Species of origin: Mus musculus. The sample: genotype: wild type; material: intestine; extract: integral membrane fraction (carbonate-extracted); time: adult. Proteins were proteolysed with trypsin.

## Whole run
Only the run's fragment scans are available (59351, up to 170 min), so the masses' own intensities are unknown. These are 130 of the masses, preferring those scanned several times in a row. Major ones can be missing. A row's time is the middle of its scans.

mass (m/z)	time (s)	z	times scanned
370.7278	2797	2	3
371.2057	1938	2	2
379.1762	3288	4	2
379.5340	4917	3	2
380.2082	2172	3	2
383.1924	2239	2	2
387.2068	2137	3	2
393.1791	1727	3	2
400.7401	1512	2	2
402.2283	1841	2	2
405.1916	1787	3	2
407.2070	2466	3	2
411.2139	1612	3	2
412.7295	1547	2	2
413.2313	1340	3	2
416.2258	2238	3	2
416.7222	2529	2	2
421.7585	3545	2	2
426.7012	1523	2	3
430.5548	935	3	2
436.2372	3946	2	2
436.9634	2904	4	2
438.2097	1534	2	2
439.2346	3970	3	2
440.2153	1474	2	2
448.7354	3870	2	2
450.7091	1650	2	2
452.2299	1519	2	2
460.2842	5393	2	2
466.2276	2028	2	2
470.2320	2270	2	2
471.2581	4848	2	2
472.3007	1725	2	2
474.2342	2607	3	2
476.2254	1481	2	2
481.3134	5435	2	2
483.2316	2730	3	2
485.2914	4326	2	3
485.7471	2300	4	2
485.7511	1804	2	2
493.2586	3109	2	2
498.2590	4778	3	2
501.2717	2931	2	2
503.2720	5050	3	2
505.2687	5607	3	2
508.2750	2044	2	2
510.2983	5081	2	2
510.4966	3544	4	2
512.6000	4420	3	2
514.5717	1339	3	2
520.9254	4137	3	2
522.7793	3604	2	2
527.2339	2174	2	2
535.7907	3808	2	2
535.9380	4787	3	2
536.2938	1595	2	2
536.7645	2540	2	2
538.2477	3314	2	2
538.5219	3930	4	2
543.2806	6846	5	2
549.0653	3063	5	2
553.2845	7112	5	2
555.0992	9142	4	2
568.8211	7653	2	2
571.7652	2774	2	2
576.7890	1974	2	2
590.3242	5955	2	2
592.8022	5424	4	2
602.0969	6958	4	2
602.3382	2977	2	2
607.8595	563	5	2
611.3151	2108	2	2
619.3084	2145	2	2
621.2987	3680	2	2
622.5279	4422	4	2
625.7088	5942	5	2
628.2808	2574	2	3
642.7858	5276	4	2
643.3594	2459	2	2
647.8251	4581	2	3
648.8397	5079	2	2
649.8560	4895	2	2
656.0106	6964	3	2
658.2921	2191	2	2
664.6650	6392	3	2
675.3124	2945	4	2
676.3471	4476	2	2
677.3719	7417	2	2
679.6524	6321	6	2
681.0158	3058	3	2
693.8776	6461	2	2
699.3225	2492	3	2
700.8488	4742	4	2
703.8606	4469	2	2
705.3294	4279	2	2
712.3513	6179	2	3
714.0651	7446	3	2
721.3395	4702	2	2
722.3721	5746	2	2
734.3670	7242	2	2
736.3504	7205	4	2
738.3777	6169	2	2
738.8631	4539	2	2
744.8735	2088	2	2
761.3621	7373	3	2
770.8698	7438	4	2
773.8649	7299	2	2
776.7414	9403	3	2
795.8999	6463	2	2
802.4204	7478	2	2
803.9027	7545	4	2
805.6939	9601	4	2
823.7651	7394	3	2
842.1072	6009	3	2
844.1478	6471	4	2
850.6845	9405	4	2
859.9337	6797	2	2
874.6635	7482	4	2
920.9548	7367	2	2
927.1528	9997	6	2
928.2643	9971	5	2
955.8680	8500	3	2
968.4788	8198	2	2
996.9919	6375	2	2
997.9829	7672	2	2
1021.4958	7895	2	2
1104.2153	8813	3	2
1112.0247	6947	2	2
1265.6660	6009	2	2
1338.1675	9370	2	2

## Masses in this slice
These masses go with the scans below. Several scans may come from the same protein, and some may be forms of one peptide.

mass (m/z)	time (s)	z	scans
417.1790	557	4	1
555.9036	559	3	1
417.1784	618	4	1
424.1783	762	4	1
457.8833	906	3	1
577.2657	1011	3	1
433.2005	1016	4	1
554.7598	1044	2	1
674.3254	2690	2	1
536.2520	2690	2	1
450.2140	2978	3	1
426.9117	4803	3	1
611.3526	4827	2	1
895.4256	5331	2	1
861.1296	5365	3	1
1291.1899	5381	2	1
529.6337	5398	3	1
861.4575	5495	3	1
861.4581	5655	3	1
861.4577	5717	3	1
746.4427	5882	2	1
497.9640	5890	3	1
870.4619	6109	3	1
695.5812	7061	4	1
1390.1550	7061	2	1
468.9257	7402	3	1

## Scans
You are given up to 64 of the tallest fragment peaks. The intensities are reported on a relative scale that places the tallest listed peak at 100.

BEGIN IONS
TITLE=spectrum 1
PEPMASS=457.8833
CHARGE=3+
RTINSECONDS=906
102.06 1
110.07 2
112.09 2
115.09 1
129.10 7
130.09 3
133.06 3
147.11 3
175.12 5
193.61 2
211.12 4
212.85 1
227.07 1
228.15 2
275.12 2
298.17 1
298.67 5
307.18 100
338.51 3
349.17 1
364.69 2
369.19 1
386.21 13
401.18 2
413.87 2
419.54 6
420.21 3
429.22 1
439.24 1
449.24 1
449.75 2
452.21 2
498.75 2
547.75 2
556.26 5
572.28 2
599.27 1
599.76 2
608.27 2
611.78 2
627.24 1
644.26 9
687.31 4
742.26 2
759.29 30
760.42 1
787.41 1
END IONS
Marked peaks: 102.06 imm E, 112.09 imm R-NH3, 175.12 y1, 193.61 y3++, 227.07 b2-NH3, 228.15 internal AR, 298.67 y5-NH3++, 307.18 y5++, 338.51 y8+++, 364.69 y6++, 369.19 y3-NH3, 386.21 y3, 401.18 internal DRE, 419.54 y10+++, 420.21 y7-H2O++, 429.22 y7++, 439.24 internal ARPN, 452.21 parent-NH3+++, 498.75 y8-NH3++, 556.26 y9-NH3++, 599.27 b10++, 627.24 b5-NH3, 644.26 b5, 742.26 b6-NH3, 759.29 b6
Putative peptide: DQDREDARPNR (secure, 99%)
Source protein: Cell surface A33 antigen (Gpa33, Q9JKA5)

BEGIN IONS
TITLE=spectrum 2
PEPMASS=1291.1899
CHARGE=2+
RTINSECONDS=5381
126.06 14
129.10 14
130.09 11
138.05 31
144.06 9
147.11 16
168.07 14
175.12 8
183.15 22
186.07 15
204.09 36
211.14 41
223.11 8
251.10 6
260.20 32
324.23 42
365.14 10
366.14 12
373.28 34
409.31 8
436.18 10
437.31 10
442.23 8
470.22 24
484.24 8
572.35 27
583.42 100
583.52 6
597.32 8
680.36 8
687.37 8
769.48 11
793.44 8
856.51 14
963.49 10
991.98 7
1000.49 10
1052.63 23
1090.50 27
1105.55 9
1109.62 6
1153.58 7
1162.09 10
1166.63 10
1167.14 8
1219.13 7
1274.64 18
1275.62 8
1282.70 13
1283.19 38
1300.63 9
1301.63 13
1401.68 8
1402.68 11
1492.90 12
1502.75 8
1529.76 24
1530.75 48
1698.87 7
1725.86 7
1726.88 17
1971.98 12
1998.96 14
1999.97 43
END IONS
Marked peaks: 129.10 y1-H2O, 130.09 y1-NH3, 147.11 y1, 223.11 a2, 251.10 b2, 260.20 y2, 324.23 internal PLL, 365.14 b3, 373.28 y3, 436.18 b4, 437.31 internal PLLL, 470.22 internal PVSGE, 583.42 y5, 769.48 y7, 856.51 y8, 1052.63 y10, 1090.50 b9, 1300.63 b11, 1301.63 b11 iso1, 1401.68 b12, 1402.68 b12 iso1, 1529.76 b13, 1725.86 b15, 1998.96 b18
Putative peptide: SYNAQNQQRPLTQPVSGEPLLLK (secure, 99%)
Source protein: Cell surface A33 antigen (Gpa33, Q9JKA5)

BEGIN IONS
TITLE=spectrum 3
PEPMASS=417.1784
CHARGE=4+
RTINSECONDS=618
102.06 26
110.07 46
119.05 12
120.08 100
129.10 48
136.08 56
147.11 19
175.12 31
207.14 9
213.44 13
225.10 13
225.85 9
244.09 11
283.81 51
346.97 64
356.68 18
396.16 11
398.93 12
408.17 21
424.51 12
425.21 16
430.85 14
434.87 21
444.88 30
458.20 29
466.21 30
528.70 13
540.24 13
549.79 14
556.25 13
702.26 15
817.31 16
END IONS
Marked peaks: 102.06 imm E, 110.07 imm H, 175.12 y1, 283.81 y6+++, 356.68 y5++, 425.21 y6++, 458.20 b4, 540.24 y8++, 556.25 y4, 702.26 b6, 817.31 b7
Putative peptide: GREDEDDHRHEDR (secure, 99%)
Source protein: Cell surface A33 antigen (Gpa33, Q9JKA5)

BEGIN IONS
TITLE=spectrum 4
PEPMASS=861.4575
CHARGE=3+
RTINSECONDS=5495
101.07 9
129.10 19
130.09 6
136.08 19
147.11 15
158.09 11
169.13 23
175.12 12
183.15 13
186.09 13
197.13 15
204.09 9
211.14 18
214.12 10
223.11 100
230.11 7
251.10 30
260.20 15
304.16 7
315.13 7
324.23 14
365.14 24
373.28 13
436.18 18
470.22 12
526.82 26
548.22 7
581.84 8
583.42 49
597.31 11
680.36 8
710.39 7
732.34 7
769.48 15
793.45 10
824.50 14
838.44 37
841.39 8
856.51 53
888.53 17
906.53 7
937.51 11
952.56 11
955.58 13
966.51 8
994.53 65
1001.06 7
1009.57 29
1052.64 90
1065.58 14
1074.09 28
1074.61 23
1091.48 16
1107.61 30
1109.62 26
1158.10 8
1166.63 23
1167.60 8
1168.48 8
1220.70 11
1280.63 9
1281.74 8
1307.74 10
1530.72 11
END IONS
Against scan 2, the neutral mass is about 0.99 Da heavier. The peaks in common include scan 2's b4, y1, y2, y3, y5, y7, y8 and y10. Shifted by that mass: scan 2's b9 to 1091.48, b13 to 1530.72.
Marked peaks: 101.07 imm Q, 129.10 y1-H2O, 130.09 y1-NH3, 136.08 imm Y, 147.11 y1, 158.09 internal NA-CO, 169.13 internal PV-CO, 183.15 internal PL-CO, 186.09 internal NA, 197.13 internal PV, 211.14 internal PL, 223.11 a2, 230.11 internal TQ, 251.10 b2, 260.20 y2, 315.13 internal NAQ(deam), 324.23 internal PLL, 365.14 b3, 373.28 y3, 436.18 b4, 470.22 internal PVSGE, 526.82 y10++, 581.84 y11-H2O++, 583.42 y5, 769.48 y7, 824.50 y15++, 856.51 y8, 888.53 y16++, 952.56 y17++, 955.58 y9, 1001.06 y18-NH3++, 1009.57 y18++, 1052.64 y10, 1065.58 y19-NH3++, 1074.09 y19++, 1091.48 b9, 1109.62 y20++, 1166.63 y21++, 1281.74 y12, 1530.72 b13
Putative peptide: SYNAQ(deam)NQQRPLTQPVSGEPLLLK (probable, 90%); alternatively SYNAQN(deam)QQRPLTQPVSGEPLLLK (outside chance, 10%)
Source protein: Cell surface A33 antigen (Gpa33, Q9JKA5)

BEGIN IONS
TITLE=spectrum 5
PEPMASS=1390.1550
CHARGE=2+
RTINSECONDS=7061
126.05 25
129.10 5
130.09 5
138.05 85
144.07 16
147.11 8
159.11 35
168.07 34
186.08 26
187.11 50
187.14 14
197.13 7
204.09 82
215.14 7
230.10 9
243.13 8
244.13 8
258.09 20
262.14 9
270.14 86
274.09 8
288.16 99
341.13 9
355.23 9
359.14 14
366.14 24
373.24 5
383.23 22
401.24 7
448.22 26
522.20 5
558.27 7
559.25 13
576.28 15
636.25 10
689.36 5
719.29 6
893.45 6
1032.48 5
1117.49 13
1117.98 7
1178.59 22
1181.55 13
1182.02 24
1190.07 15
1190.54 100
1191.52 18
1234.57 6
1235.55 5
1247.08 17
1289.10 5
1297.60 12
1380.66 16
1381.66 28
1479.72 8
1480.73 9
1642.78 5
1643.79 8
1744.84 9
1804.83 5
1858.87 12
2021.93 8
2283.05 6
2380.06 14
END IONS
Marked peaks: 129.10 y1-H2O, 130.09 y1-NH3, 147.11 y1, 159.11 a2, 187.11 b2, 244.13 y2-H2O, 262.14 y2, 270.14 b3-H2O, 288.16 b3, 341.13 internal PC(cam)T-H2O, 359.14 internal PC(cam)T, 373.24 a4, 383.23 b4-H2O, 401.24 b4, 448.22 y3, 522.20 internal PC(cam)TY, 558.27 y4-H2O, 559.25 y4-NH3, 576.28 y4, 636.25 internal PC(cam)TYN, 689.36 y5, 893.45 y7, 1178.59 y9, 1380.66 y11, 1381.66 parent-NH3++, 1479.72 y12, 1480.73 y12 iso1, 1642.78 y13, 1643.79 y13 iso1
Putative peptide: SVTLPC(cam)TYNTYVSDREGFIQWDK (secure, 99%)
Source protein: Cell surface A33 antigen (Gpa33, Q9JKA5)

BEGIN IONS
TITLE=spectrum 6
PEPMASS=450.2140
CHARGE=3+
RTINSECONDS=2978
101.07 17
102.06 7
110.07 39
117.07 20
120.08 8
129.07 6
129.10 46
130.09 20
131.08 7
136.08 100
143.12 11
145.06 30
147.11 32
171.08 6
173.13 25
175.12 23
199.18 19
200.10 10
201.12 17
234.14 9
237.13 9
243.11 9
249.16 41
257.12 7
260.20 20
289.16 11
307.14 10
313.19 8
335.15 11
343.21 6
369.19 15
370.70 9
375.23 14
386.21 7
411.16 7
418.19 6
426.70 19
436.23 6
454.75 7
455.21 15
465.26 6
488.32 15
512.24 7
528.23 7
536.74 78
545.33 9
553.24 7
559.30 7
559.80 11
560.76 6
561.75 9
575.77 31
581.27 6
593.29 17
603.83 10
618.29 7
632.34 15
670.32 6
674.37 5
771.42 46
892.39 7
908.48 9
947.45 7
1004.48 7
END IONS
Marked peaks: 102.06 imm E, 136.08 imm Y, 175.12 y1, 249.16 a2, 289.16 y2, 369.19 y5++, 418.19 y6-NH3++, 426.70 y6++, 455.21 y7++, 528.23 y8-NH3++, 536.74 y8++, 581.27 y4, 593.29 y9++, 892.39 y7-NH3
Putative peptide: YIYGN(deam)RYENR (secure, 98%)
Source protein: Cell surface A33 antigen (Gpa33, Q9JKA5)

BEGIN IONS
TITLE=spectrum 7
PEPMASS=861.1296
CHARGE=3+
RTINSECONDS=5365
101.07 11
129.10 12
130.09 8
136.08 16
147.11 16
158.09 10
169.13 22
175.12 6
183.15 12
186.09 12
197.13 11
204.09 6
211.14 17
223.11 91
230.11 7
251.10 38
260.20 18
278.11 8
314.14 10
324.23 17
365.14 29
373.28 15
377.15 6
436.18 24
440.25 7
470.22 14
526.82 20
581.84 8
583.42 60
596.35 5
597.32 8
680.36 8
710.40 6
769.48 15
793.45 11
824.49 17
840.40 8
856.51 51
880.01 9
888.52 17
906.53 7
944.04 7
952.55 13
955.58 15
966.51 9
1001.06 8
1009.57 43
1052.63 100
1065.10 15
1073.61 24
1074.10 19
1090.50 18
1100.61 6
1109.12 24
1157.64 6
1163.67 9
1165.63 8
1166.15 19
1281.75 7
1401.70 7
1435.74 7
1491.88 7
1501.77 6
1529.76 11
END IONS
The same neutral mass as scan 2, at another charge and at about the same time. Shared peaks include that scan's b13, y1, y2, y3, y5, y7, y8 and y10.
Marked peaks: 101.07 imm Q, 129.10 y1-H2O, 130.09 y1-NH3, 136.08 imm Y, 147.11 y1, 158.09 internal NA-CO, 169.13 internal PV-CO, 183.15 internal PL-CO, 186.09 internal NA, 197.13 internal PV, 211.14 internal PL, 223.11 a2, 230.11 internal TQ, 251.10 b2, 260.20 y2, 278.11 internal YN, 314.14 internal NAQ, 324.23 internal PLL, 365.14 b3, 373.28 y3, 436.18 b4, 440.25 internal PLTQ, 470.22 internal PVSGE, 526.82 y10++, 581.84 y11-H2O++, 583.42 y5, 769.48 y7, 824.49 y15++, 856.51 y8, 880.01 y16-NH3++, 888.52 y16++, 944.04 y17-NH3++, 952.55 y17++, 955.58 y9, 1001.06 y18-NH3++, 1009.57 y18++, 1052.63 y10, 1065.10 y19-NH3++, 1073.61 y19++, 1090.50 b9, 1100.61 y20-NH3++, 1109.12 y20++, 1157.64 y21-NH3++, 1163.67 y11-NH3, 1166.15 y21++, 1281.75 y12, 1401.70 b12, 1491.88 y14, 1529.76 b13
Putative peptide: SYNAQNQQRPLTQPVSGEPLLLK (secure, 99%)
Source protein: Cell surface A33 antigen (Gpa33, Q9JKA5)

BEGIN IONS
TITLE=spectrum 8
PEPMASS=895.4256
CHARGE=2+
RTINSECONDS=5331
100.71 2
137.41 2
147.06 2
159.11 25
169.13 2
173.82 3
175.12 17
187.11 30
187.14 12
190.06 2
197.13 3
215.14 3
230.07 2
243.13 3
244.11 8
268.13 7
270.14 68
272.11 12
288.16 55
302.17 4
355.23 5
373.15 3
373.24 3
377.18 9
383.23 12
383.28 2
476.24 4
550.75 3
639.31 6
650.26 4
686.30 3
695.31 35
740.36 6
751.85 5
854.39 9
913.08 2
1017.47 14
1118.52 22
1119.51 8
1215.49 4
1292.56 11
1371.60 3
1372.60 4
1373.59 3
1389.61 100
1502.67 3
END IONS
Marked peaks: 159.11 a2, 175.12 y1, 187.11 b2, 187.14 internal TL-CO, 197.13 internal TL-H2O, 215.14 internal TL, 244.11 internal PC(pam)-CO, 270.14 b3-H2O, 272.11 internal PC(pam), 288.16 b3, 373.15 internal PC(pam)T, 377.18 y3, 383.23 b4-H2O, 476.24 y4, 550.75 y9-H2O++, 639.31 y5, 650.26 internal PC(pam)TYN, 686.30 y11-H2O++, 695.31 y11++, 740.36 y6, 751.85 y12++, 854.39 y7, 1017.47 y8, 1118.52 y9, 1292.56 y10, 1371.60 y11-H2O, 1372.60 y11-NH3, 1389.61 y11, 1502.67 y12
Putative peptide: SVTLPC(pam)TYNTYVSDR (probable, 90%)
Source protein: Cell surface A33 antigen (Gpa33, Q9JKA5)

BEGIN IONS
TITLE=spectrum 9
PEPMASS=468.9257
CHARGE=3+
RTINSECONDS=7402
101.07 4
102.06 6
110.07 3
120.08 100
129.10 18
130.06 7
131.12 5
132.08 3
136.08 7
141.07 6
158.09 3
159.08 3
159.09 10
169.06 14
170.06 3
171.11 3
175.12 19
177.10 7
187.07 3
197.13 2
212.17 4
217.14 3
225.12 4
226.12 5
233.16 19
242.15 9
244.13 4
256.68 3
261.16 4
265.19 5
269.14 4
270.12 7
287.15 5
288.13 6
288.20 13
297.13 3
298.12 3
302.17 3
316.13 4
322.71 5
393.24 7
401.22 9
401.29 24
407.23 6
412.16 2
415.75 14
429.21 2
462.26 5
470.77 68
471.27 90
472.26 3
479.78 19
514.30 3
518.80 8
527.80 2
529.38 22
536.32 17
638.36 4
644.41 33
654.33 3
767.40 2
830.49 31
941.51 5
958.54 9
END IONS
Marked peaks: 101.07 imm Q, 102.06 a1, 120.08 imm F, 158.09 y1-NH3, 159.08 a2, 159.09 imm W, 169.06 b2-H2O, 175.12 y1, 187.07 b2, 233.16 internal FI-CO, 242.15 internal IQ, 244.13 internal DK, 256.68 y4-NH3++, 261.16 internal FI, 265.19 y4++, 288.20 y2, 316.13 b3-H2O, 322.71 y5++, 401.29 y3, 407.23 y6-NH3++, 415.75 y6++, 429.21 b4-H2O, 470.77 y7-H2O++, 471.27 y7-NH3++, 479.78 y7++, 527.80 y8-NH3++, 529.38 y4, 536.32 y8++, 638.36 y10++, 644.41 y5, 830.49 y6, 941.51 y7-NH3, 958.54 y7
Putative peptide: EGFIQWDKLLR (secure, 99%)
Source protein: Cell surface A33 antigen (Gpa33, Q9JKA5)

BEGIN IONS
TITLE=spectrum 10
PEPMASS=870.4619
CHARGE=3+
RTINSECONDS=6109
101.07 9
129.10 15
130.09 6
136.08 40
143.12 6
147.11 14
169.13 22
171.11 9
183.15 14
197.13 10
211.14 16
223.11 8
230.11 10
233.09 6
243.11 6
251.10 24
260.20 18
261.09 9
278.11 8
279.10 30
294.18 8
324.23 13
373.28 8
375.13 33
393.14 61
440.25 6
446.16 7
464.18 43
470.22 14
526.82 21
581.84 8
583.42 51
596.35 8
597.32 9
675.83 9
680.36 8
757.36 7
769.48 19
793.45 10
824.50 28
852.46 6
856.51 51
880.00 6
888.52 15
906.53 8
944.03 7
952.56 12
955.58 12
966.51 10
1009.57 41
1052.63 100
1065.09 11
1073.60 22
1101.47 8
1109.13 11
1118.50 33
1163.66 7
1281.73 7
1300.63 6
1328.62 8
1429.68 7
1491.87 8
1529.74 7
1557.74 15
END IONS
Against scan 7, the neutral mass is about 28.00 Da heavier. Shared peaks include that scan's y12, y14, y15++, y16++, y17++, y18++, y19++ and y20++. Moved by the same mass: that scan's b2 to 279.10, b3 to 393.14, b4 to 464.18, b9 to 1118.50, b12 to 1429.68.
Marked peaks: 101.07 imm Q, 129.10 y1-H2O, 130.09 y1-NH3, 136.08 imm Y, 147.11 y1, 169.13 internal PV-CO, 183.15 internal PL-CO, 197.13 internal PV, 211.14 internal PL, 230.11 internal TQ, 243.11 internal QN, 251.10 a2, 260.20 y2, 261.09 b2-H2O, 278.11 internal YN, 279.10 b2, 324.23 internal PLL, 373.28 y3, 375.13 b3-H2O, 393.14 b3, 440.25 internal PLTQ, 446.16 b4-H2O, 464.18 b4, 470.22 internal PVSGE, 526.82 y10++, 581.84 y11-H2O++, 583.42 y5, 769.48 y7, 824.50 y15++, 856.51 y8, 880.00 y16-NH3++, 888.52 y16++, 944.03 y17-NH3++, 952.56 y17++, 955.58 y9, 1009.57 y18++, 1052.63 y10, 1065.09 y19-NH3++, 1073.60 y19++, 1101.47 b9-NH3, 1109.13 y20++, 1118.50 b9, 1163.66 y11-NH3, 1281.73 y12, 1300.63 a11, 1328.62 b11, 1429.68 b12, 1491.87 y14, 1529.74 a13, 1557.74 b13
Putative peptide: (fo)-SYNAQNQQRPLTQPVSGEPLLLK (uncertain, 60%); alternatively S(fo)YNAQNQQRPLTQPVSGEPLLLK (outside chance, 30%)
Source protein: Cell surface A33 antigen (Gpa33, Q9JKA5)

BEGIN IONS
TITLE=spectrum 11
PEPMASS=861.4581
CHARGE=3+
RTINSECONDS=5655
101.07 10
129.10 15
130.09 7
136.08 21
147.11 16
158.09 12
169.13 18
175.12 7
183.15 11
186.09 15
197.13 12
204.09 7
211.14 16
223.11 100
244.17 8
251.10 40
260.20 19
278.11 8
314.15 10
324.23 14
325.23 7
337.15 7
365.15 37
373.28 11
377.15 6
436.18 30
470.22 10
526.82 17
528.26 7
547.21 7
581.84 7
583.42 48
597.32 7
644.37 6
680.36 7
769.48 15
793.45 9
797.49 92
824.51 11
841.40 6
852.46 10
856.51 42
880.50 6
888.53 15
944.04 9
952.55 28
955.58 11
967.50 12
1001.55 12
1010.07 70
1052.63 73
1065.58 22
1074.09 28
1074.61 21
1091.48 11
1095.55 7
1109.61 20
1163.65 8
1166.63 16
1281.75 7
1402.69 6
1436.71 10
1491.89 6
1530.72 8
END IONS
Same precursor as scan 4, but 3 min later. A modification may sit on another residue here, which would move the fragments between the two sites. Recurring here: that scan's y9, y10, y10++, y16++, y17++, y19++, y20++ and y21++.
Marked peaks: 101.07 imm Q, 129.10 y1-H2O, 130.09 y1-NH3, 136.08 imm Y, 147.11 y1, 158.09 internal NA-CO, 169.13 internal PV-CO, 183.15 internal PL-CO, 186.09 internal NA, 197.13 internal PV, 211.14 internal PL, 223.11 a2, 251.10 b2, 260.20 y2, 278.11 internal YN, 314.15 internal NAQ, 324.23 internal PLL, 337.15 a3, 365.15 b3, 373.28 y3, 436.18 b4, 470.22 internal PVSGE, 526.82 y10++, 547.21 b5-NH3, 581.84 y11-H2O++, 583.42 y5, 769.48 y7, 856.51 y8, 888.53 y16++, 944.04 y17-NH3++, 952.55 y17++, 955.58 y9, 1001.55 y18-NH3++, 1010.07 y18++, 1052.63 y10, 1065.58 y19-NH3++, 1074.09 y19++, 1091.48 b9, 1109.61 y20++, 1166.63 y21++, 1491.89 y14, 1530.72 b13
Putative peptide: SYNAQN(deam)QQRPLTQPVSGEPLLLK (probable, 95%)
Source protein: Cell surface A33 antigen (Gpa33, Q9JKA5)

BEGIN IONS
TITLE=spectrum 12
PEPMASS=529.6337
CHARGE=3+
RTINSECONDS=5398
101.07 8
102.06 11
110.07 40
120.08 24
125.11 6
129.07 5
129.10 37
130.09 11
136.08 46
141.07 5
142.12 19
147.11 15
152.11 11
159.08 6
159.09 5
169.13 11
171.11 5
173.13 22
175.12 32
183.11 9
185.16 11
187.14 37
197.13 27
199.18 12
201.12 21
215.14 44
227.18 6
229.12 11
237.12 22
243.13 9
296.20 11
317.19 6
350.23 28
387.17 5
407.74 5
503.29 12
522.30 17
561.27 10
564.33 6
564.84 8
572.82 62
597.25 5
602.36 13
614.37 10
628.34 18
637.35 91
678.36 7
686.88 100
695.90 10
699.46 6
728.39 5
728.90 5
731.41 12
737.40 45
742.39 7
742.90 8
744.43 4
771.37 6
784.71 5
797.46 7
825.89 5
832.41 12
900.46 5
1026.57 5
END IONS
Marked peaks: 101.07 imm Q, 102.06 imm E, 173.13 internal TV-CO, 175.12 y1, 183.11 internal TV-H2O, 187.14 a2, 197.13 b2-H2O, 199.18 internal IL-CO, 201.12 internal TV, 215.14 b2, 227.18 internal IL, 229.12 internal VE, 296.20 b3-H2O, 317.19 y3, 350.23 y6++, 407.74 y7++, 522.30 y9++, 572.82 y10++, 628.34 y11-H2O++, 637.35 y11++, 678.36 y12-NH3++, 686.88 y12++, 699.46 y6, 728.39 y13-H2O++, 728.90 y13-NH3++, 737.40 y13++, 797.46 y7-NH3, 1026.57 y9-NH3
Putative peptide: LTVETTQDILRAAR (secure, 99%)
Source protein: Cell surface A33 antigen (Gpa33, Q9JKA5)

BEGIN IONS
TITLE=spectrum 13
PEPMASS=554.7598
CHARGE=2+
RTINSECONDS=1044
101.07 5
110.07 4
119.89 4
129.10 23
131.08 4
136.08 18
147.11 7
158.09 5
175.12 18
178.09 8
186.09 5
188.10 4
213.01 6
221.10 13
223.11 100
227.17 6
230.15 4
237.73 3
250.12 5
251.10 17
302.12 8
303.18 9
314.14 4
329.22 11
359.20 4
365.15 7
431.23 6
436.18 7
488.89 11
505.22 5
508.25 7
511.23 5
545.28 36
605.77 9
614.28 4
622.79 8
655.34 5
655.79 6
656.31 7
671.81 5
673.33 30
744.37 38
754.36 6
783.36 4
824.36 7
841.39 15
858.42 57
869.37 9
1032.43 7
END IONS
Relative to scan 2, this peptide measures about 1472.86 Da lighter. Recurring here: scan 2's b2, b3 and b4.
Marked peaks: 101.07 imm Q, 136.08 imm Y, 158.09 y1-NH3, 175.12 y1, 186.09 internal NA, 223.11 a2, 251.10 b2, 303.18 y2, 314.14 internal NAQ, 365.15 b3, 431.23 y3, 436.18 b4, 545.28 y4, 656.31 y5-NH3, 673.33 y5, 744.37 y6, 841.39 y7-NH3, 858.42 y7
Putative peptide: SYNAQNQQR (secure, 99%)
Source protein: Cell surface A33 antigen (Gpa33, Q9JKA5)

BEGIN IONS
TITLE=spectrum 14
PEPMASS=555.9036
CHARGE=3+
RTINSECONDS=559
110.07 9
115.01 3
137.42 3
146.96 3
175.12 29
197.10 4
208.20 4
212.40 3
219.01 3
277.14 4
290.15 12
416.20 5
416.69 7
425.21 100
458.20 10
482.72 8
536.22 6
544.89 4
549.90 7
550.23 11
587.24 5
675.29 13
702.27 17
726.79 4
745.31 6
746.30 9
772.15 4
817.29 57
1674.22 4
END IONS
The same neutral mass as scan 3, at another charge. Recurring here: that scan's b4, b6, b7, y1 and y6++.
Marked peaks: 110.07 imm H, 175.12 y1, 197.10 b2-NH3, 290.15 y2, 416.20 y6-H2O++, 416.69 y6-NH3++, 425.21 y6++, 458.20 b4, 482.72 y7++, 549.90 parent-H2O+++, 550.23 parent-NH3+++, 587.24 b5, 702.27 b6, 726.79 y11++, 746.30 b12++, 817.29 b7
Putative peptide: GREDEDDHRHEDR (secure, 99%)
Source protein: Cell surface A33 antigen (Gpa33, Q9JKA5)

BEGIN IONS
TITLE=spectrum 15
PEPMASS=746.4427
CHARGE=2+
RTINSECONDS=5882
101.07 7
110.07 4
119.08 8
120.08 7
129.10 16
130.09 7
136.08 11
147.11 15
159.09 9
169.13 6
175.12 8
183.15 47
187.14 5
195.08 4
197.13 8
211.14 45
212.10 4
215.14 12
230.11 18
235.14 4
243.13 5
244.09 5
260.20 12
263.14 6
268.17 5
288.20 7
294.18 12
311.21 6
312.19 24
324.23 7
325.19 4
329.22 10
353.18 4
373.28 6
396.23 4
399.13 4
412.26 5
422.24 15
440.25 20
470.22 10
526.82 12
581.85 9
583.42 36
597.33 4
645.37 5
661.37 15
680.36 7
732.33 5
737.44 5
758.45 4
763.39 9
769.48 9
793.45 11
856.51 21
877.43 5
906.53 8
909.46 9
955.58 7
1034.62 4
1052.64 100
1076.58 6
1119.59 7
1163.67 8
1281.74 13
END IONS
Compared with scan 2, the neutral mass is about 1089.49 Da lighter. The peaks in common include that scan's y1, y2, y3, y5, y7, y8 and y10. Shifted by that mass: scan 2's b13 to 440.25 (b4 here), b18 to 909.46 (b9 here).
Marked peaks: 101.07 imm Q, 129.10 y1-H2O, 130.09 y1-NH3, 147.11 y1, 169.13 internal PV-CO, 183.15 a2, 187.14 internal LT-CO, 197.13 internal PV, 211.14 b2, 212.10 internal TQ-H2O, 215.14 internal LT, 230.11 internal TQ, 260.20 y2, 294.18 b3-H2O, 312.19 b3, 324.23 internal PLL, 325.19 internal QPV, 373.28 y3, 412.26 a4, 422.24 b4-H2O, 440.25 b4, 470.22 internal PVSGE, 526.82 y10++, 581.85 y11-H2O++, 583.42 y5, 737.44 parent-H2O++, 769.48 y7, 856.51 y8, 909.46 b9, 955.58 y9, 1034.62 y10-H2O, 1052.64 y10, 1119.59 b11, 1163.67 y11-NH3, 1281.74 y12
Putative peptide: PLTQPVSGEPLLLK (secure, 99%)
Source protein: Cell surface A33 antigen (Gpa33, Q9JKA5)

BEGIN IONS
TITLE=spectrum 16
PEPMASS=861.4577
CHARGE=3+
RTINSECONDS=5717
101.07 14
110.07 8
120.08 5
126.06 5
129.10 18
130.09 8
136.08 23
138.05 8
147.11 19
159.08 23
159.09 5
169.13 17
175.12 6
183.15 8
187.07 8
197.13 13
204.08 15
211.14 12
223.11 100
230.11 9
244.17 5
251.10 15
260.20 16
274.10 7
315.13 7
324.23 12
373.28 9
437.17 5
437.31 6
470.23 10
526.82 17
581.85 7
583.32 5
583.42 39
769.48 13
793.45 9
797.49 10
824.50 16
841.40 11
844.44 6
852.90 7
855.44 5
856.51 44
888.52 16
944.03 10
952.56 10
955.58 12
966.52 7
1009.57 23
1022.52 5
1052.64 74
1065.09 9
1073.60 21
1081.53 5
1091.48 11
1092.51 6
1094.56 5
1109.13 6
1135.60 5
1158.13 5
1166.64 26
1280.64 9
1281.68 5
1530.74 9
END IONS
Same precursor as scan 4, but 4 min later. A modification may sit on another residue here, which would move the fragments between the two sites. Shared peaks include scan 4's y9, y10, y10++, y15++, y16++, y17++, y18++ and y21++.
Marked peaks: 101.07 imm Q, 129.10 y1-H2O, 130.09 y1-NH3, 136.08 imm Y, 147.11 y1, 159.08 internal N(deam)A-CO, 169.13 internal PV-CO, 183.15 internal PL-CO, 187.07 internal N(deam)A, 197.13 internal PV, 211.14 internal PL, 223.11 a2, 230.11 internal TQ, 251.10 b2, 260.20 y2, 274.10 internal SGE, 315.13 internal N(deam)AQ, 324.23 internal PLL, 373.28 y3, 437.17 b4, 437.31 internal PLLL, 470.23 internal PVSGE, 526.82 y10++, 581.85 y11-H2O++, 583.42 y5, 769.48 y7, 824.50 y15++, 856.51 y8, 888.52 y16++, 944.03 y17-NH3++, 952.56 y17++, 955.58 y9, 1009.57 y18++, 1052.64 y10, 1065.09 y19-NH3++, 1073.60 y19++, 1091.48 b9, 1109.13 y20++, 1158.13 y21-NH3++, 1166.64 y21++, 1530.74 b13
Putative peptide: SYN(deam)AQNQQRPLTQPVSGEPLLLK (secure, 98%)
Source protein: Cell surface A33 antigen (Gpa33, Q9JKA5)

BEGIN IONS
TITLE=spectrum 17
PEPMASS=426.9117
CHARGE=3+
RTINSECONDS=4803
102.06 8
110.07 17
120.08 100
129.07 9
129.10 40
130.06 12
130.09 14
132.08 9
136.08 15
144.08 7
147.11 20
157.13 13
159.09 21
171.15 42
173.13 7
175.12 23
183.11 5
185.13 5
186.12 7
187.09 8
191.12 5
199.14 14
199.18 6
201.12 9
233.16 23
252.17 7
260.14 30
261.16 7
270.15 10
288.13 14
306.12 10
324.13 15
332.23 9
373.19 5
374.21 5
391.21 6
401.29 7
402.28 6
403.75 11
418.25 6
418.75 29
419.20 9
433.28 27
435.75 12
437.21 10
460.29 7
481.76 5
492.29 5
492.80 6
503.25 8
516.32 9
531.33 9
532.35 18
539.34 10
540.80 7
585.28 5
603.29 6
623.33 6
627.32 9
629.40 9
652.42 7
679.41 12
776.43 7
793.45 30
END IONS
Marked peaks: 120.08 imm F, 129.10 y1-H2O, 130.09 y1-NH3, 147.11 y1, 159.09 imm W, 171.15 a2, 199.14 b2, 332.23 y2, 433.28 y3, 481.76 y7-NH3++, 532.35 y4, 540.80 y8++, 679.41 y5, 776.43 y6-NH3, 793.45 y6
Putative peptide: VVTWNFVTK(cam)K (probable, 90%)
Source protein: Cell surface A33 antigen (Gpa33, Q9JKA5)

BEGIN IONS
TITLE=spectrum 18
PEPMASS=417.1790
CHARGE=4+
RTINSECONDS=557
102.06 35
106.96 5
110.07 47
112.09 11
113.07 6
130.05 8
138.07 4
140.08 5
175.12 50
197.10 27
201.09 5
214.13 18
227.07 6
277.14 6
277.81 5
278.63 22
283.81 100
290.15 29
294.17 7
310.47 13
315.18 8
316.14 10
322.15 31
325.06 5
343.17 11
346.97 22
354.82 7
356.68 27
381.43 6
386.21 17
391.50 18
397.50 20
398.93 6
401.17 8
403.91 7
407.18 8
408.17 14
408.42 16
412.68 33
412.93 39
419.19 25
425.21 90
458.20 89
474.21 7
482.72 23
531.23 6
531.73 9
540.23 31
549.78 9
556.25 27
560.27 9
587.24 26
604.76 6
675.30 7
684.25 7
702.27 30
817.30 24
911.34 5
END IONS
The same neutral mass as scan 14, at another charge and at about the same time. The peaks in common include scan 14's b4, b5, b6, b7, y1, y2, y6++ and y7++.
Marked peaks: 102.06 imm E, 110.07 imm H, 112.09 imm R-NH3, 175.12 y1, 197.10 b2-NH3, 201.09 y3-H2O++, 214.13 b2, 278.63 y4++, 283.81 y6+++, 290.15 y2, 294.17 internal HR, 315.18 a3, 322.15 y7+++, 343.17 b3, 356.68 y5++, 401.17 y3-H2O, 412.68 parent-H2O++++, 412.93 parent-NH3++++, 419.19 y3, 425.21 y6++, 458.20 b4, 474.21 y7-NH3++, 482.72 y7++, 531.23 y8-H2O++, 540.23 y8++, 556.25 y4, 560.27 internal HRHE, 587.24 b5, 604.76 y9++, 684.25 b6-H2O, 702.27 b6, 817.30 b7
Putative peptide: GREDEDDHRHEDR (secure, 99%)
Source protein: Cell surface A33 antigen (Gpa33, Q9JKA5)

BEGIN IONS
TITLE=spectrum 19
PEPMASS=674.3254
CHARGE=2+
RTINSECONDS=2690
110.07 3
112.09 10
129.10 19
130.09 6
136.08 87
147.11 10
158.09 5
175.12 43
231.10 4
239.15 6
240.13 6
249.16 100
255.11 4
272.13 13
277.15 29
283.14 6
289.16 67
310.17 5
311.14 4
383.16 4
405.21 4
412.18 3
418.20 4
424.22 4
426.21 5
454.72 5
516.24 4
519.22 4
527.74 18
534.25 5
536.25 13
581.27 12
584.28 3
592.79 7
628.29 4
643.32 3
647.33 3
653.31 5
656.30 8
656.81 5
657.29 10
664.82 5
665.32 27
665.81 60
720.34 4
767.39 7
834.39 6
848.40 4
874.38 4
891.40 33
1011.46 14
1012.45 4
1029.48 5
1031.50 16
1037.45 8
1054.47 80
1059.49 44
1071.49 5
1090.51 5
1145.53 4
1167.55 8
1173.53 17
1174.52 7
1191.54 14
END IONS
Compared with scan 6, the neutral mass is about 0.98 Da lighter. The peaks in common include that scan's y1, y2 and y4. Moved by the same mass, divided by the ion's charge: scan 6's y6++ to 426.21, y7++ to 454.72, y8++ to 536.25, y9++ to 592.79.
Marked peaks: 112.09 imm R-NH3, 136.08 imm Y, 158.09 y1-NH3, 175.12 y1, 249.16 a2, 272.13 y2-NH3, 277.15 b2, 289.16 y2, 418.20 y3, 426.21 y6++, 454.72 y7++, 527.74 y8-NH3++, 536.25 y8++, 581.27 y4, 584.28 y9-NH3++, 592.79 y9++, 665.32 parent-H2O++, 665.81 parent-NH3++, 720.34 y5-NH3, 767.39 b6, 834.39 y6-NH3, 891.40 y7-NH3, 1031.50 a8, 1054.47 y8-NH3, 1059.49 b8, 1071.49 y8, 1145.53 a9, 1167.55 y9-NH3, 1173.53 b9
Putative peptide: YIYGNRYENR (secure, 99%)
Source protein: Cell surface A33 antigen (Gpa33, Q9JKA5)

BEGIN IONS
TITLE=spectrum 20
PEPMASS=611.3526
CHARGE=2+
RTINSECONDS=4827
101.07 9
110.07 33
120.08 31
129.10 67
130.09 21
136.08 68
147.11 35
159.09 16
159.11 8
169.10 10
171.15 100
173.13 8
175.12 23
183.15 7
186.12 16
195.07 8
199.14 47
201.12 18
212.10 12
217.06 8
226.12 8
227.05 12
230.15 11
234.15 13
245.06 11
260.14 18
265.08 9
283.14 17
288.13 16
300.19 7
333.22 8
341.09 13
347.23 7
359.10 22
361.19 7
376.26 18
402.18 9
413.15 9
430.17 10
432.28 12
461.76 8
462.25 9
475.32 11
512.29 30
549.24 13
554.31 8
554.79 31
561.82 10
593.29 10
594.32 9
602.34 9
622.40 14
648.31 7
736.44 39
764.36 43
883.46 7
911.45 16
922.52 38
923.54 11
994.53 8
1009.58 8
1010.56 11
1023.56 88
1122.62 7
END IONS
Compared with scan 17, the neutral mass is about 57.02 Da lighter. The peaks in common include scan 17's b2 and y1. Shifted by that mass, divided by the ion's charge: that scan's y3 to 376.26, y4 to 475.32, y5 to 622.40, y6 to 736.44, y8++ to 512.29.
Marked peaks: 120.08 imm F, 129.10 y1-H2O, 130.09 y1-NH3, 147.11 y1, 159.09 imm W, 171.15 a2, 173.13 internal VT-CO, 199.14 b2, 201.12 internal VT, 230.15 internal TK, 260.14 internal TW-CO, 288.13 internal TW, 300.19 b3, 361.19 internal NFV, 376.26 y3, 402.18 internal TWN, 461.76 y7++, 475.32 y4, 512.29 y8++, 549.24 internal TWNF, 561.82 y9++, 602.34 parent-H2O++, 622.40 y5, 736.44 y6, 922.52 y7, 1023.56 y8, 1122.62 y9
Putative peptide: VVTWNFVTKK (secure, 99%)
Source protein: Cell surface A33 antigen (Gpa33, Q9JKA5)

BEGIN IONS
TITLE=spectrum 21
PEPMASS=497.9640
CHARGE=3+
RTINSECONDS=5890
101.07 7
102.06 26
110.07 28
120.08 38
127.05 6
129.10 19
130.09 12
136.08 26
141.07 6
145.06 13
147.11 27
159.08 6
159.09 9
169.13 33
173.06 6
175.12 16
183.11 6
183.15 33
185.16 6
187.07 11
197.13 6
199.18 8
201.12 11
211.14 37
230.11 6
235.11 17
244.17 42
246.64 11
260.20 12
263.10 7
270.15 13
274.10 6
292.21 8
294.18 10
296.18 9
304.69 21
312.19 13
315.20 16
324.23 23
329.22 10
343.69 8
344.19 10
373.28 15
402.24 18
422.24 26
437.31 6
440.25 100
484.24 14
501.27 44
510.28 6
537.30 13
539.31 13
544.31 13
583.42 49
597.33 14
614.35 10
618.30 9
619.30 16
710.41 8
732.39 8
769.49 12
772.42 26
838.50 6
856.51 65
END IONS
The same neutral mass as scan 15, at another charge and at about the same time. The peaks in common include that scan's b2, b3, b4, y1, y2, y3, y5 and y8.
Marked peaks: 101.07 imm Q, 102.06 imm E, 129.10 y1-H2O, 130.09 y1-NH3, 147.11 y1, 183.15 a2, 211.14 b2, 260.20 y2, 274.10 internal SGE, 292.21 y5++, 294.18 b3-H2O, 312.19 b3, 324.23 internal PLL, 373.28 y3, 422.24 b4-H2O, 437.31 internal PLLL, 440.25 b4, 537.30 b5, 583.42 y5, 838.50 y8-H2O, 856.51 y8
Putative peptide: PLTQPVSGEPLLLK (secure, 99%)
Source protein: Cell surface A33 antigen (Gpa33, Q9JKA5)

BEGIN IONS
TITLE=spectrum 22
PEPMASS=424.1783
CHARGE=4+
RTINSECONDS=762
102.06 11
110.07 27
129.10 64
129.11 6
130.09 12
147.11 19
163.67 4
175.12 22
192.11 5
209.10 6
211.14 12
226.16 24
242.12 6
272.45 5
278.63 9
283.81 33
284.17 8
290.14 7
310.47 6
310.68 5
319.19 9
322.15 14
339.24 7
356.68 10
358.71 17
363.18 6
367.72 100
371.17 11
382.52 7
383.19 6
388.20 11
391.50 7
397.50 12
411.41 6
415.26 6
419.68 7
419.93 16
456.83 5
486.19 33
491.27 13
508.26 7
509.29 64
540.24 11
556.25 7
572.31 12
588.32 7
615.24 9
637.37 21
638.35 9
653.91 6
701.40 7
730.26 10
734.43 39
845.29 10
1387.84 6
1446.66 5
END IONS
Compared with scan 14, the neutral mass is about 28.00 Da heavier. Shared peaks include scan 14's y1 and y2. Shifted by that mass: scan 14's b4 to 486.19, b5 to 615.24, b6 to 730.26, b7 to 845.29.
Marked peaks: 102.06 imm E, 110.07 imm H, 175.12 y1, 242.12 b2, 278.63 y4++, 283.81 y6+++, 290.14 y2, 322.15 y7+++, 356.68 y5++, 371.17 b3, 419.68 parent-H2O++++, 419.93 parent-NH3++++, 486.19 b4, 540.24 y8++, 556.25 y4, 615.24 b5, 730.26 b6, 845.29 b7
Putative peptide: (fo)-GREDEDDHRHEDR (favoured, 75%)
Source protein: Cell surface A33 antigen (Gpa33, Q9JKA5), if the peptide is right

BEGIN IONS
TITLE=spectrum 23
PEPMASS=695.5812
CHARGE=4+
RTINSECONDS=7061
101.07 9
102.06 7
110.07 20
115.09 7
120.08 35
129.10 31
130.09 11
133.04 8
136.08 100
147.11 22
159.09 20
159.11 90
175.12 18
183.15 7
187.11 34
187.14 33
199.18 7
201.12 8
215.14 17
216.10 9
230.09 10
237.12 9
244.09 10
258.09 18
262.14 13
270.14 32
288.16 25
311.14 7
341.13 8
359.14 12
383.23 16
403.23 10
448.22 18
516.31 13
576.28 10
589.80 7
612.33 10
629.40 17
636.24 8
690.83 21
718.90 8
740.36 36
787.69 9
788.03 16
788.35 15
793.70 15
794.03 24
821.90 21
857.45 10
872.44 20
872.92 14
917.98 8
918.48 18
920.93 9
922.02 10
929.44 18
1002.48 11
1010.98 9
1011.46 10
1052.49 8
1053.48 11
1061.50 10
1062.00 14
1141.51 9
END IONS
Same neutral mass as scan 5, at another charge and at about the same time. Shared peaks include scan 5's b2, b3, y1, y2, y3 and y4.
Marked peaks: 101.07 imm Q, 102.06 imm E, 120.08 imm F, 129.10 y1-H2O, 130.09 y1-NH3, 133.04 imm C(cam), 136.08 imm Y, 147.11 y1, 159.09 imm W, 159.11 a2, 187.11 b2, 187.14 internal TL-CO, 201.12 internal VT, 215.14 internal TL, 216.10 y3-NH3++, 230.09 internal PC(cam)-CO, 258.09 internal PC(cam), 262.14 y2, 270.14 b3-H2O, 288.16 b3, 341.13 internal PC(cam)T-H2O, 359.14 internal PC(cam)T, 383.23 b4-H2O, 448.22 y3, 576.28 y4, 589.80 y9++, 636.24 internal PC(cam)TYN, 690.83 y11++, 740.36 y12++, 793.70 y19+++, 794.03 y19+++ iso1, 821.90 y13++, 920.93 y15-NH3++, 929.44 y15++, 1010.98 y16++, 1052.49 y17-H2O++, 1061.50 y17++, 1062.00 y17++ iso1, 1141.51 y18++
Putative peptide: SVTLPC(cam)TYNTYVSDREGFIQWDK (secure, 99%)
Source protein: Cell surface A33 antigen (Gpa33, Q9JKA5)

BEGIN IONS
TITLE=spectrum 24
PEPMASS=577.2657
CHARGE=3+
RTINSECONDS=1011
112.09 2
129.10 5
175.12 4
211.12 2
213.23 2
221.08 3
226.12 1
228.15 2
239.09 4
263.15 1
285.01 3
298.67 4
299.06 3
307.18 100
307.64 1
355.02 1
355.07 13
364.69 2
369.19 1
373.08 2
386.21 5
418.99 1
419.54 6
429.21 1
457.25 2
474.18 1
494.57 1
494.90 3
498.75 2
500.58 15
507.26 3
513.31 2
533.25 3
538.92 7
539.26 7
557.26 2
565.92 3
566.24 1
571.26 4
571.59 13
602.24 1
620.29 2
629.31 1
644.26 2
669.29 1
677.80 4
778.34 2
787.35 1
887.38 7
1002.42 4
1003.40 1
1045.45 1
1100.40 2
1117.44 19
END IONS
Relative to scan 1, the neutral mass is about 358.15 Da heavier. Recurring here: scan 1's y1, y3, y5++, y6++ and y7++. Moved by the same mass, divided by the ion's charge: that scan's b6 to 1117.44 (b9 here), b10++ to 778.34 (b13++ here), y10+++ to 538.92 (y13+++ here).
Marked peaks: 112.09 imm R-NH3, 175.12 y1, 228.15 internal AR, 263.15 y4-NH3++, 298.67 y5-NH3++, 307.18 y5++, 364.69 y6++, 369.19 y3-NH3, 386.21 y3, 429.21 y7++, 474.18 b4, 498.75 y8-NH3++, 500.58 y12+++, 507.26 y8++, 538.92 y13+++, 539.26 y13+++ iso1, 571.26 parent-H2O+++, 571.59 parent-NH3+++, 602.24 b5, 620.29 y10-NH3++, 677.80 y11-NH3++, 778.34 b13++, 1100.40 b9-NH3, 1117.44 b9
Putative peptide: DDKDQDREDARPNR (secure, 99%)
Source protein: Cell surface A33 antigen (Gpa33, Q9JKA5)

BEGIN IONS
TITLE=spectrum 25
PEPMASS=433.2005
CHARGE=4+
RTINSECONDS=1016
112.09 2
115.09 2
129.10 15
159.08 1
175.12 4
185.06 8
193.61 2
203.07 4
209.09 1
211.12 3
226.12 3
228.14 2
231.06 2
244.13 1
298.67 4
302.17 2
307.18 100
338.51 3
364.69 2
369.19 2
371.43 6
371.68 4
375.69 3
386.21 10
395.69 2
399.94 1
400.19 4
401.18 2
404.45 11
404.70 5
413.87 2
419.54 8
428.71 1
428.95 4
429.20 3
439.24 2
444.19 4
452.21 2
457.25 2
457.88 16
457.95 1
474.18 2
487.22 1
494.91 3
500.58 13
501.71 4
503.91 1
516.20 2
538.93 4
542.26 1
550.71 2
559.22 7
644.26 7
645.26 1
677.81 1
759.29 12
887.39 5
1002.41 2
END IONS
The same neutral mass as scan 24, at another charge and at about the same time. Recurring here: scan 24's b4, y1, y3, y5++, y6++, y12+++ and y13+++.
Marked peaks: 112.09 imm R-NH3, 175.12 y1, 193.61 y3++, 203.07 a2, 228.14 internal AR, 231.06 b2, 244.13 internal DK, 298.67 y5-NH3++, 307.18 y5++, 338.51 y8+++, 364.69 y6++, 369.19 y3-NH3, 375.69 y12++++, 386.21 y3, 401.18 internal DRE, 404.45 y13++++, 404.70 y13++++ iso1, 419.54 y10+++, 428.95 parent-NH3++++, 439.24 internal ARPN, 457.88 y11+++, 474.18 b4, 500.58 y12+++, 501.71 b8++, 516.20 internal DRED, 538.93 y13+++, 550.71 b9-NH3++, 559.22 b9++, 677.81 y11-NH3++, 1002.41 b8
Putative peptide: DDKDQDREDARPNR (secure, 99%)
Source protein: Cell surface A33 antigen (Gpa33, Q9JKA5)

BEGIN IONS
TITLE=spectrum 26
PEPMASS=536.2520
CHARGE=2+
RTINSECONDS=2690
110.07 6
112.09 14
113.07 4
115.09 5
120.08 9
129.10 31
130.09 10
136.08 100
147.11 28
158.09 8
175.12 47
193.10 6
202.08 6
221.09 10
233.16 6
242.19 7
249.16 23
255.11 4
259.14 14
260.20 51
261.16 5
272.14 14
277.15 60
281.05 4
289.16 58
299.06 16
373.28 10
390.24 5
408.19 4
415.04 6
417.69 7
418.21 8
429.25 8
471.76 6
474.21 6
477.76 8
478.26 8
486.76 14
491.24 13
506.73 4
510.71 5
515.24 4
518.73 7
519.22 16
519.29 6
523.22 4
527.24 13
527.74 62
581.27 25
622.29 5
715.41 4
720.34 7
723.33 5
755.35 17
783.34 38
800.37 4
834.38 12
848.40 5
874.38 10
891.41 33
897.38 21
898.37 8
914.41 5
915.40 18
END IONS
Against scan 19, this peptide measures about 276.15 Da lighter. Recurring here: that scan's y1, y2, y3 and y4. Shifted by that mass: scan 19's b6 to 491.24 (b4 here), b8 to 783.34 (b6 here), b9 to 897.38 (b7 here).
Marked peaks: 112.09 imm R-NH3, 136.08 imm Y, 158.09 y1-NH3, 175.12 y1, 193.10 a2, 221.09 b2, 272.14 y2-NH3, 289.16 y2, 417.69 y6-NH3++, 418.21 y3, 474.21 b4-NH3, 491.24 b4, 527.24 parent-H2O++, 527.74 parent-NH3++, 581.27 y4, 720.34 y5-NH3, 755.35 a6, 783.34 b6, 834.38 y6-NH3, 891.41 y7-NH3, 897.38 b7
Putative peptide: YGNRYENR (secure, 99%)
Source protein: Cell surface A33 antigen (Gpa33, Q9JKA5)

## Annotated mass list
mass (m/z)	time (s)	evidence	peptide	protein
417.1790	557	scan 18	GREDEDDHRHEDR	Gpa33
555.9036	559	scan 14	GREDEDDHRHEDR	Gpa33
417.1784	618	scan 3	GREDEDDHRHEDR	Gpa33
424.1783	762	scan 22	(fo)-GREDEDDHRHEDR (uncertain)	Gpa33, if the peptide is right
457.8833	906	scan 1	DQDREDARPNR	Gpa33
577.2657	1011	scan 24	DDKDQDREDARPNR	Gpa33
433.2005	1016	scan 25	DDKDQDREDARPNR	Gpa33
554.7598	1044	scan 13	SYNAQNQQR	Gpa33
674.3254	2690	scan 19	YIYGNRYENR	Gpa33
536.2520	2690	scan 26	YGNRYENR	Gpa33
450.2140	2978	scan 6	YIYGN(deam)RYENR	Gpa33
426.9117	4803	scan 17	VVTWNFVTK(cam)K	Gpa33
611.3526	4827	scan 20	VVTWNFVTKK	Gpa33
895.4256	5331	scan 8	SVTLPC(pam)TYNTYVSDR	Gpa33
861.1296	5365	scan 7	SYNAQNQQRPLTQPVSGEPLLLK	Gpa33
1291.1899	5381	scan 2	SYNAQNQQRPLTQPVSGEPLLLK	Gpa33
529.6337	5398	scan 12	LTVETTQDILRAAR	Gpa33
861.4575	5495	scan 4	SYNAQ(deam)NQQRPLTQPVSGEPLLLK (site uncertain)	Gpa33
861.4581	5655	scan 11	SYNAQN(deam)QQRPLTQPVSGEPLLLK	Gpa33
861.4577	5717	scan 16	SYN(deam)AQNQQRPLTQPVSGEPLLLK	Gpa33
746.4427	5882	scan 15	PLTQPVSGEPLLLK	Gpa33
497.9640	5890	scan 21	PLTQPVSGEPLLLK	Gpa33
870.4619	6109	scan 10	(fo)-SYNAQNQQRPLTQPVSGEPLLLK (site uncertain)	Gpa33
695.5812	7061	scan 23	SVTLPC(cam)TYNTYVSDREGFIQWDK	Gpa33
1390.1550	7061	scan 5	SVTLPC(cam)TYNTYVSDREGFIQWDK	Gpa33
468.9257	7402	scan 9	EGFIQWDKLLR	Gpa33

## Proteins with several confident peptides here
- Scans 1, 2, 3, 4, 5, 6, 7, 8, 9, 10, 11, 12, 13, 14, 15, 16, 17, 18, 19, 20, 21, 23, 24, 25 and 26: 13 peptides of Cell surface A33 antigen (Gpa33, Q9JKA5). These scans cover residues 22-35, 38-63, 69-88, 177-199, 265-278 and 294-306 of its 319 residues. Scan 22 may belong here too.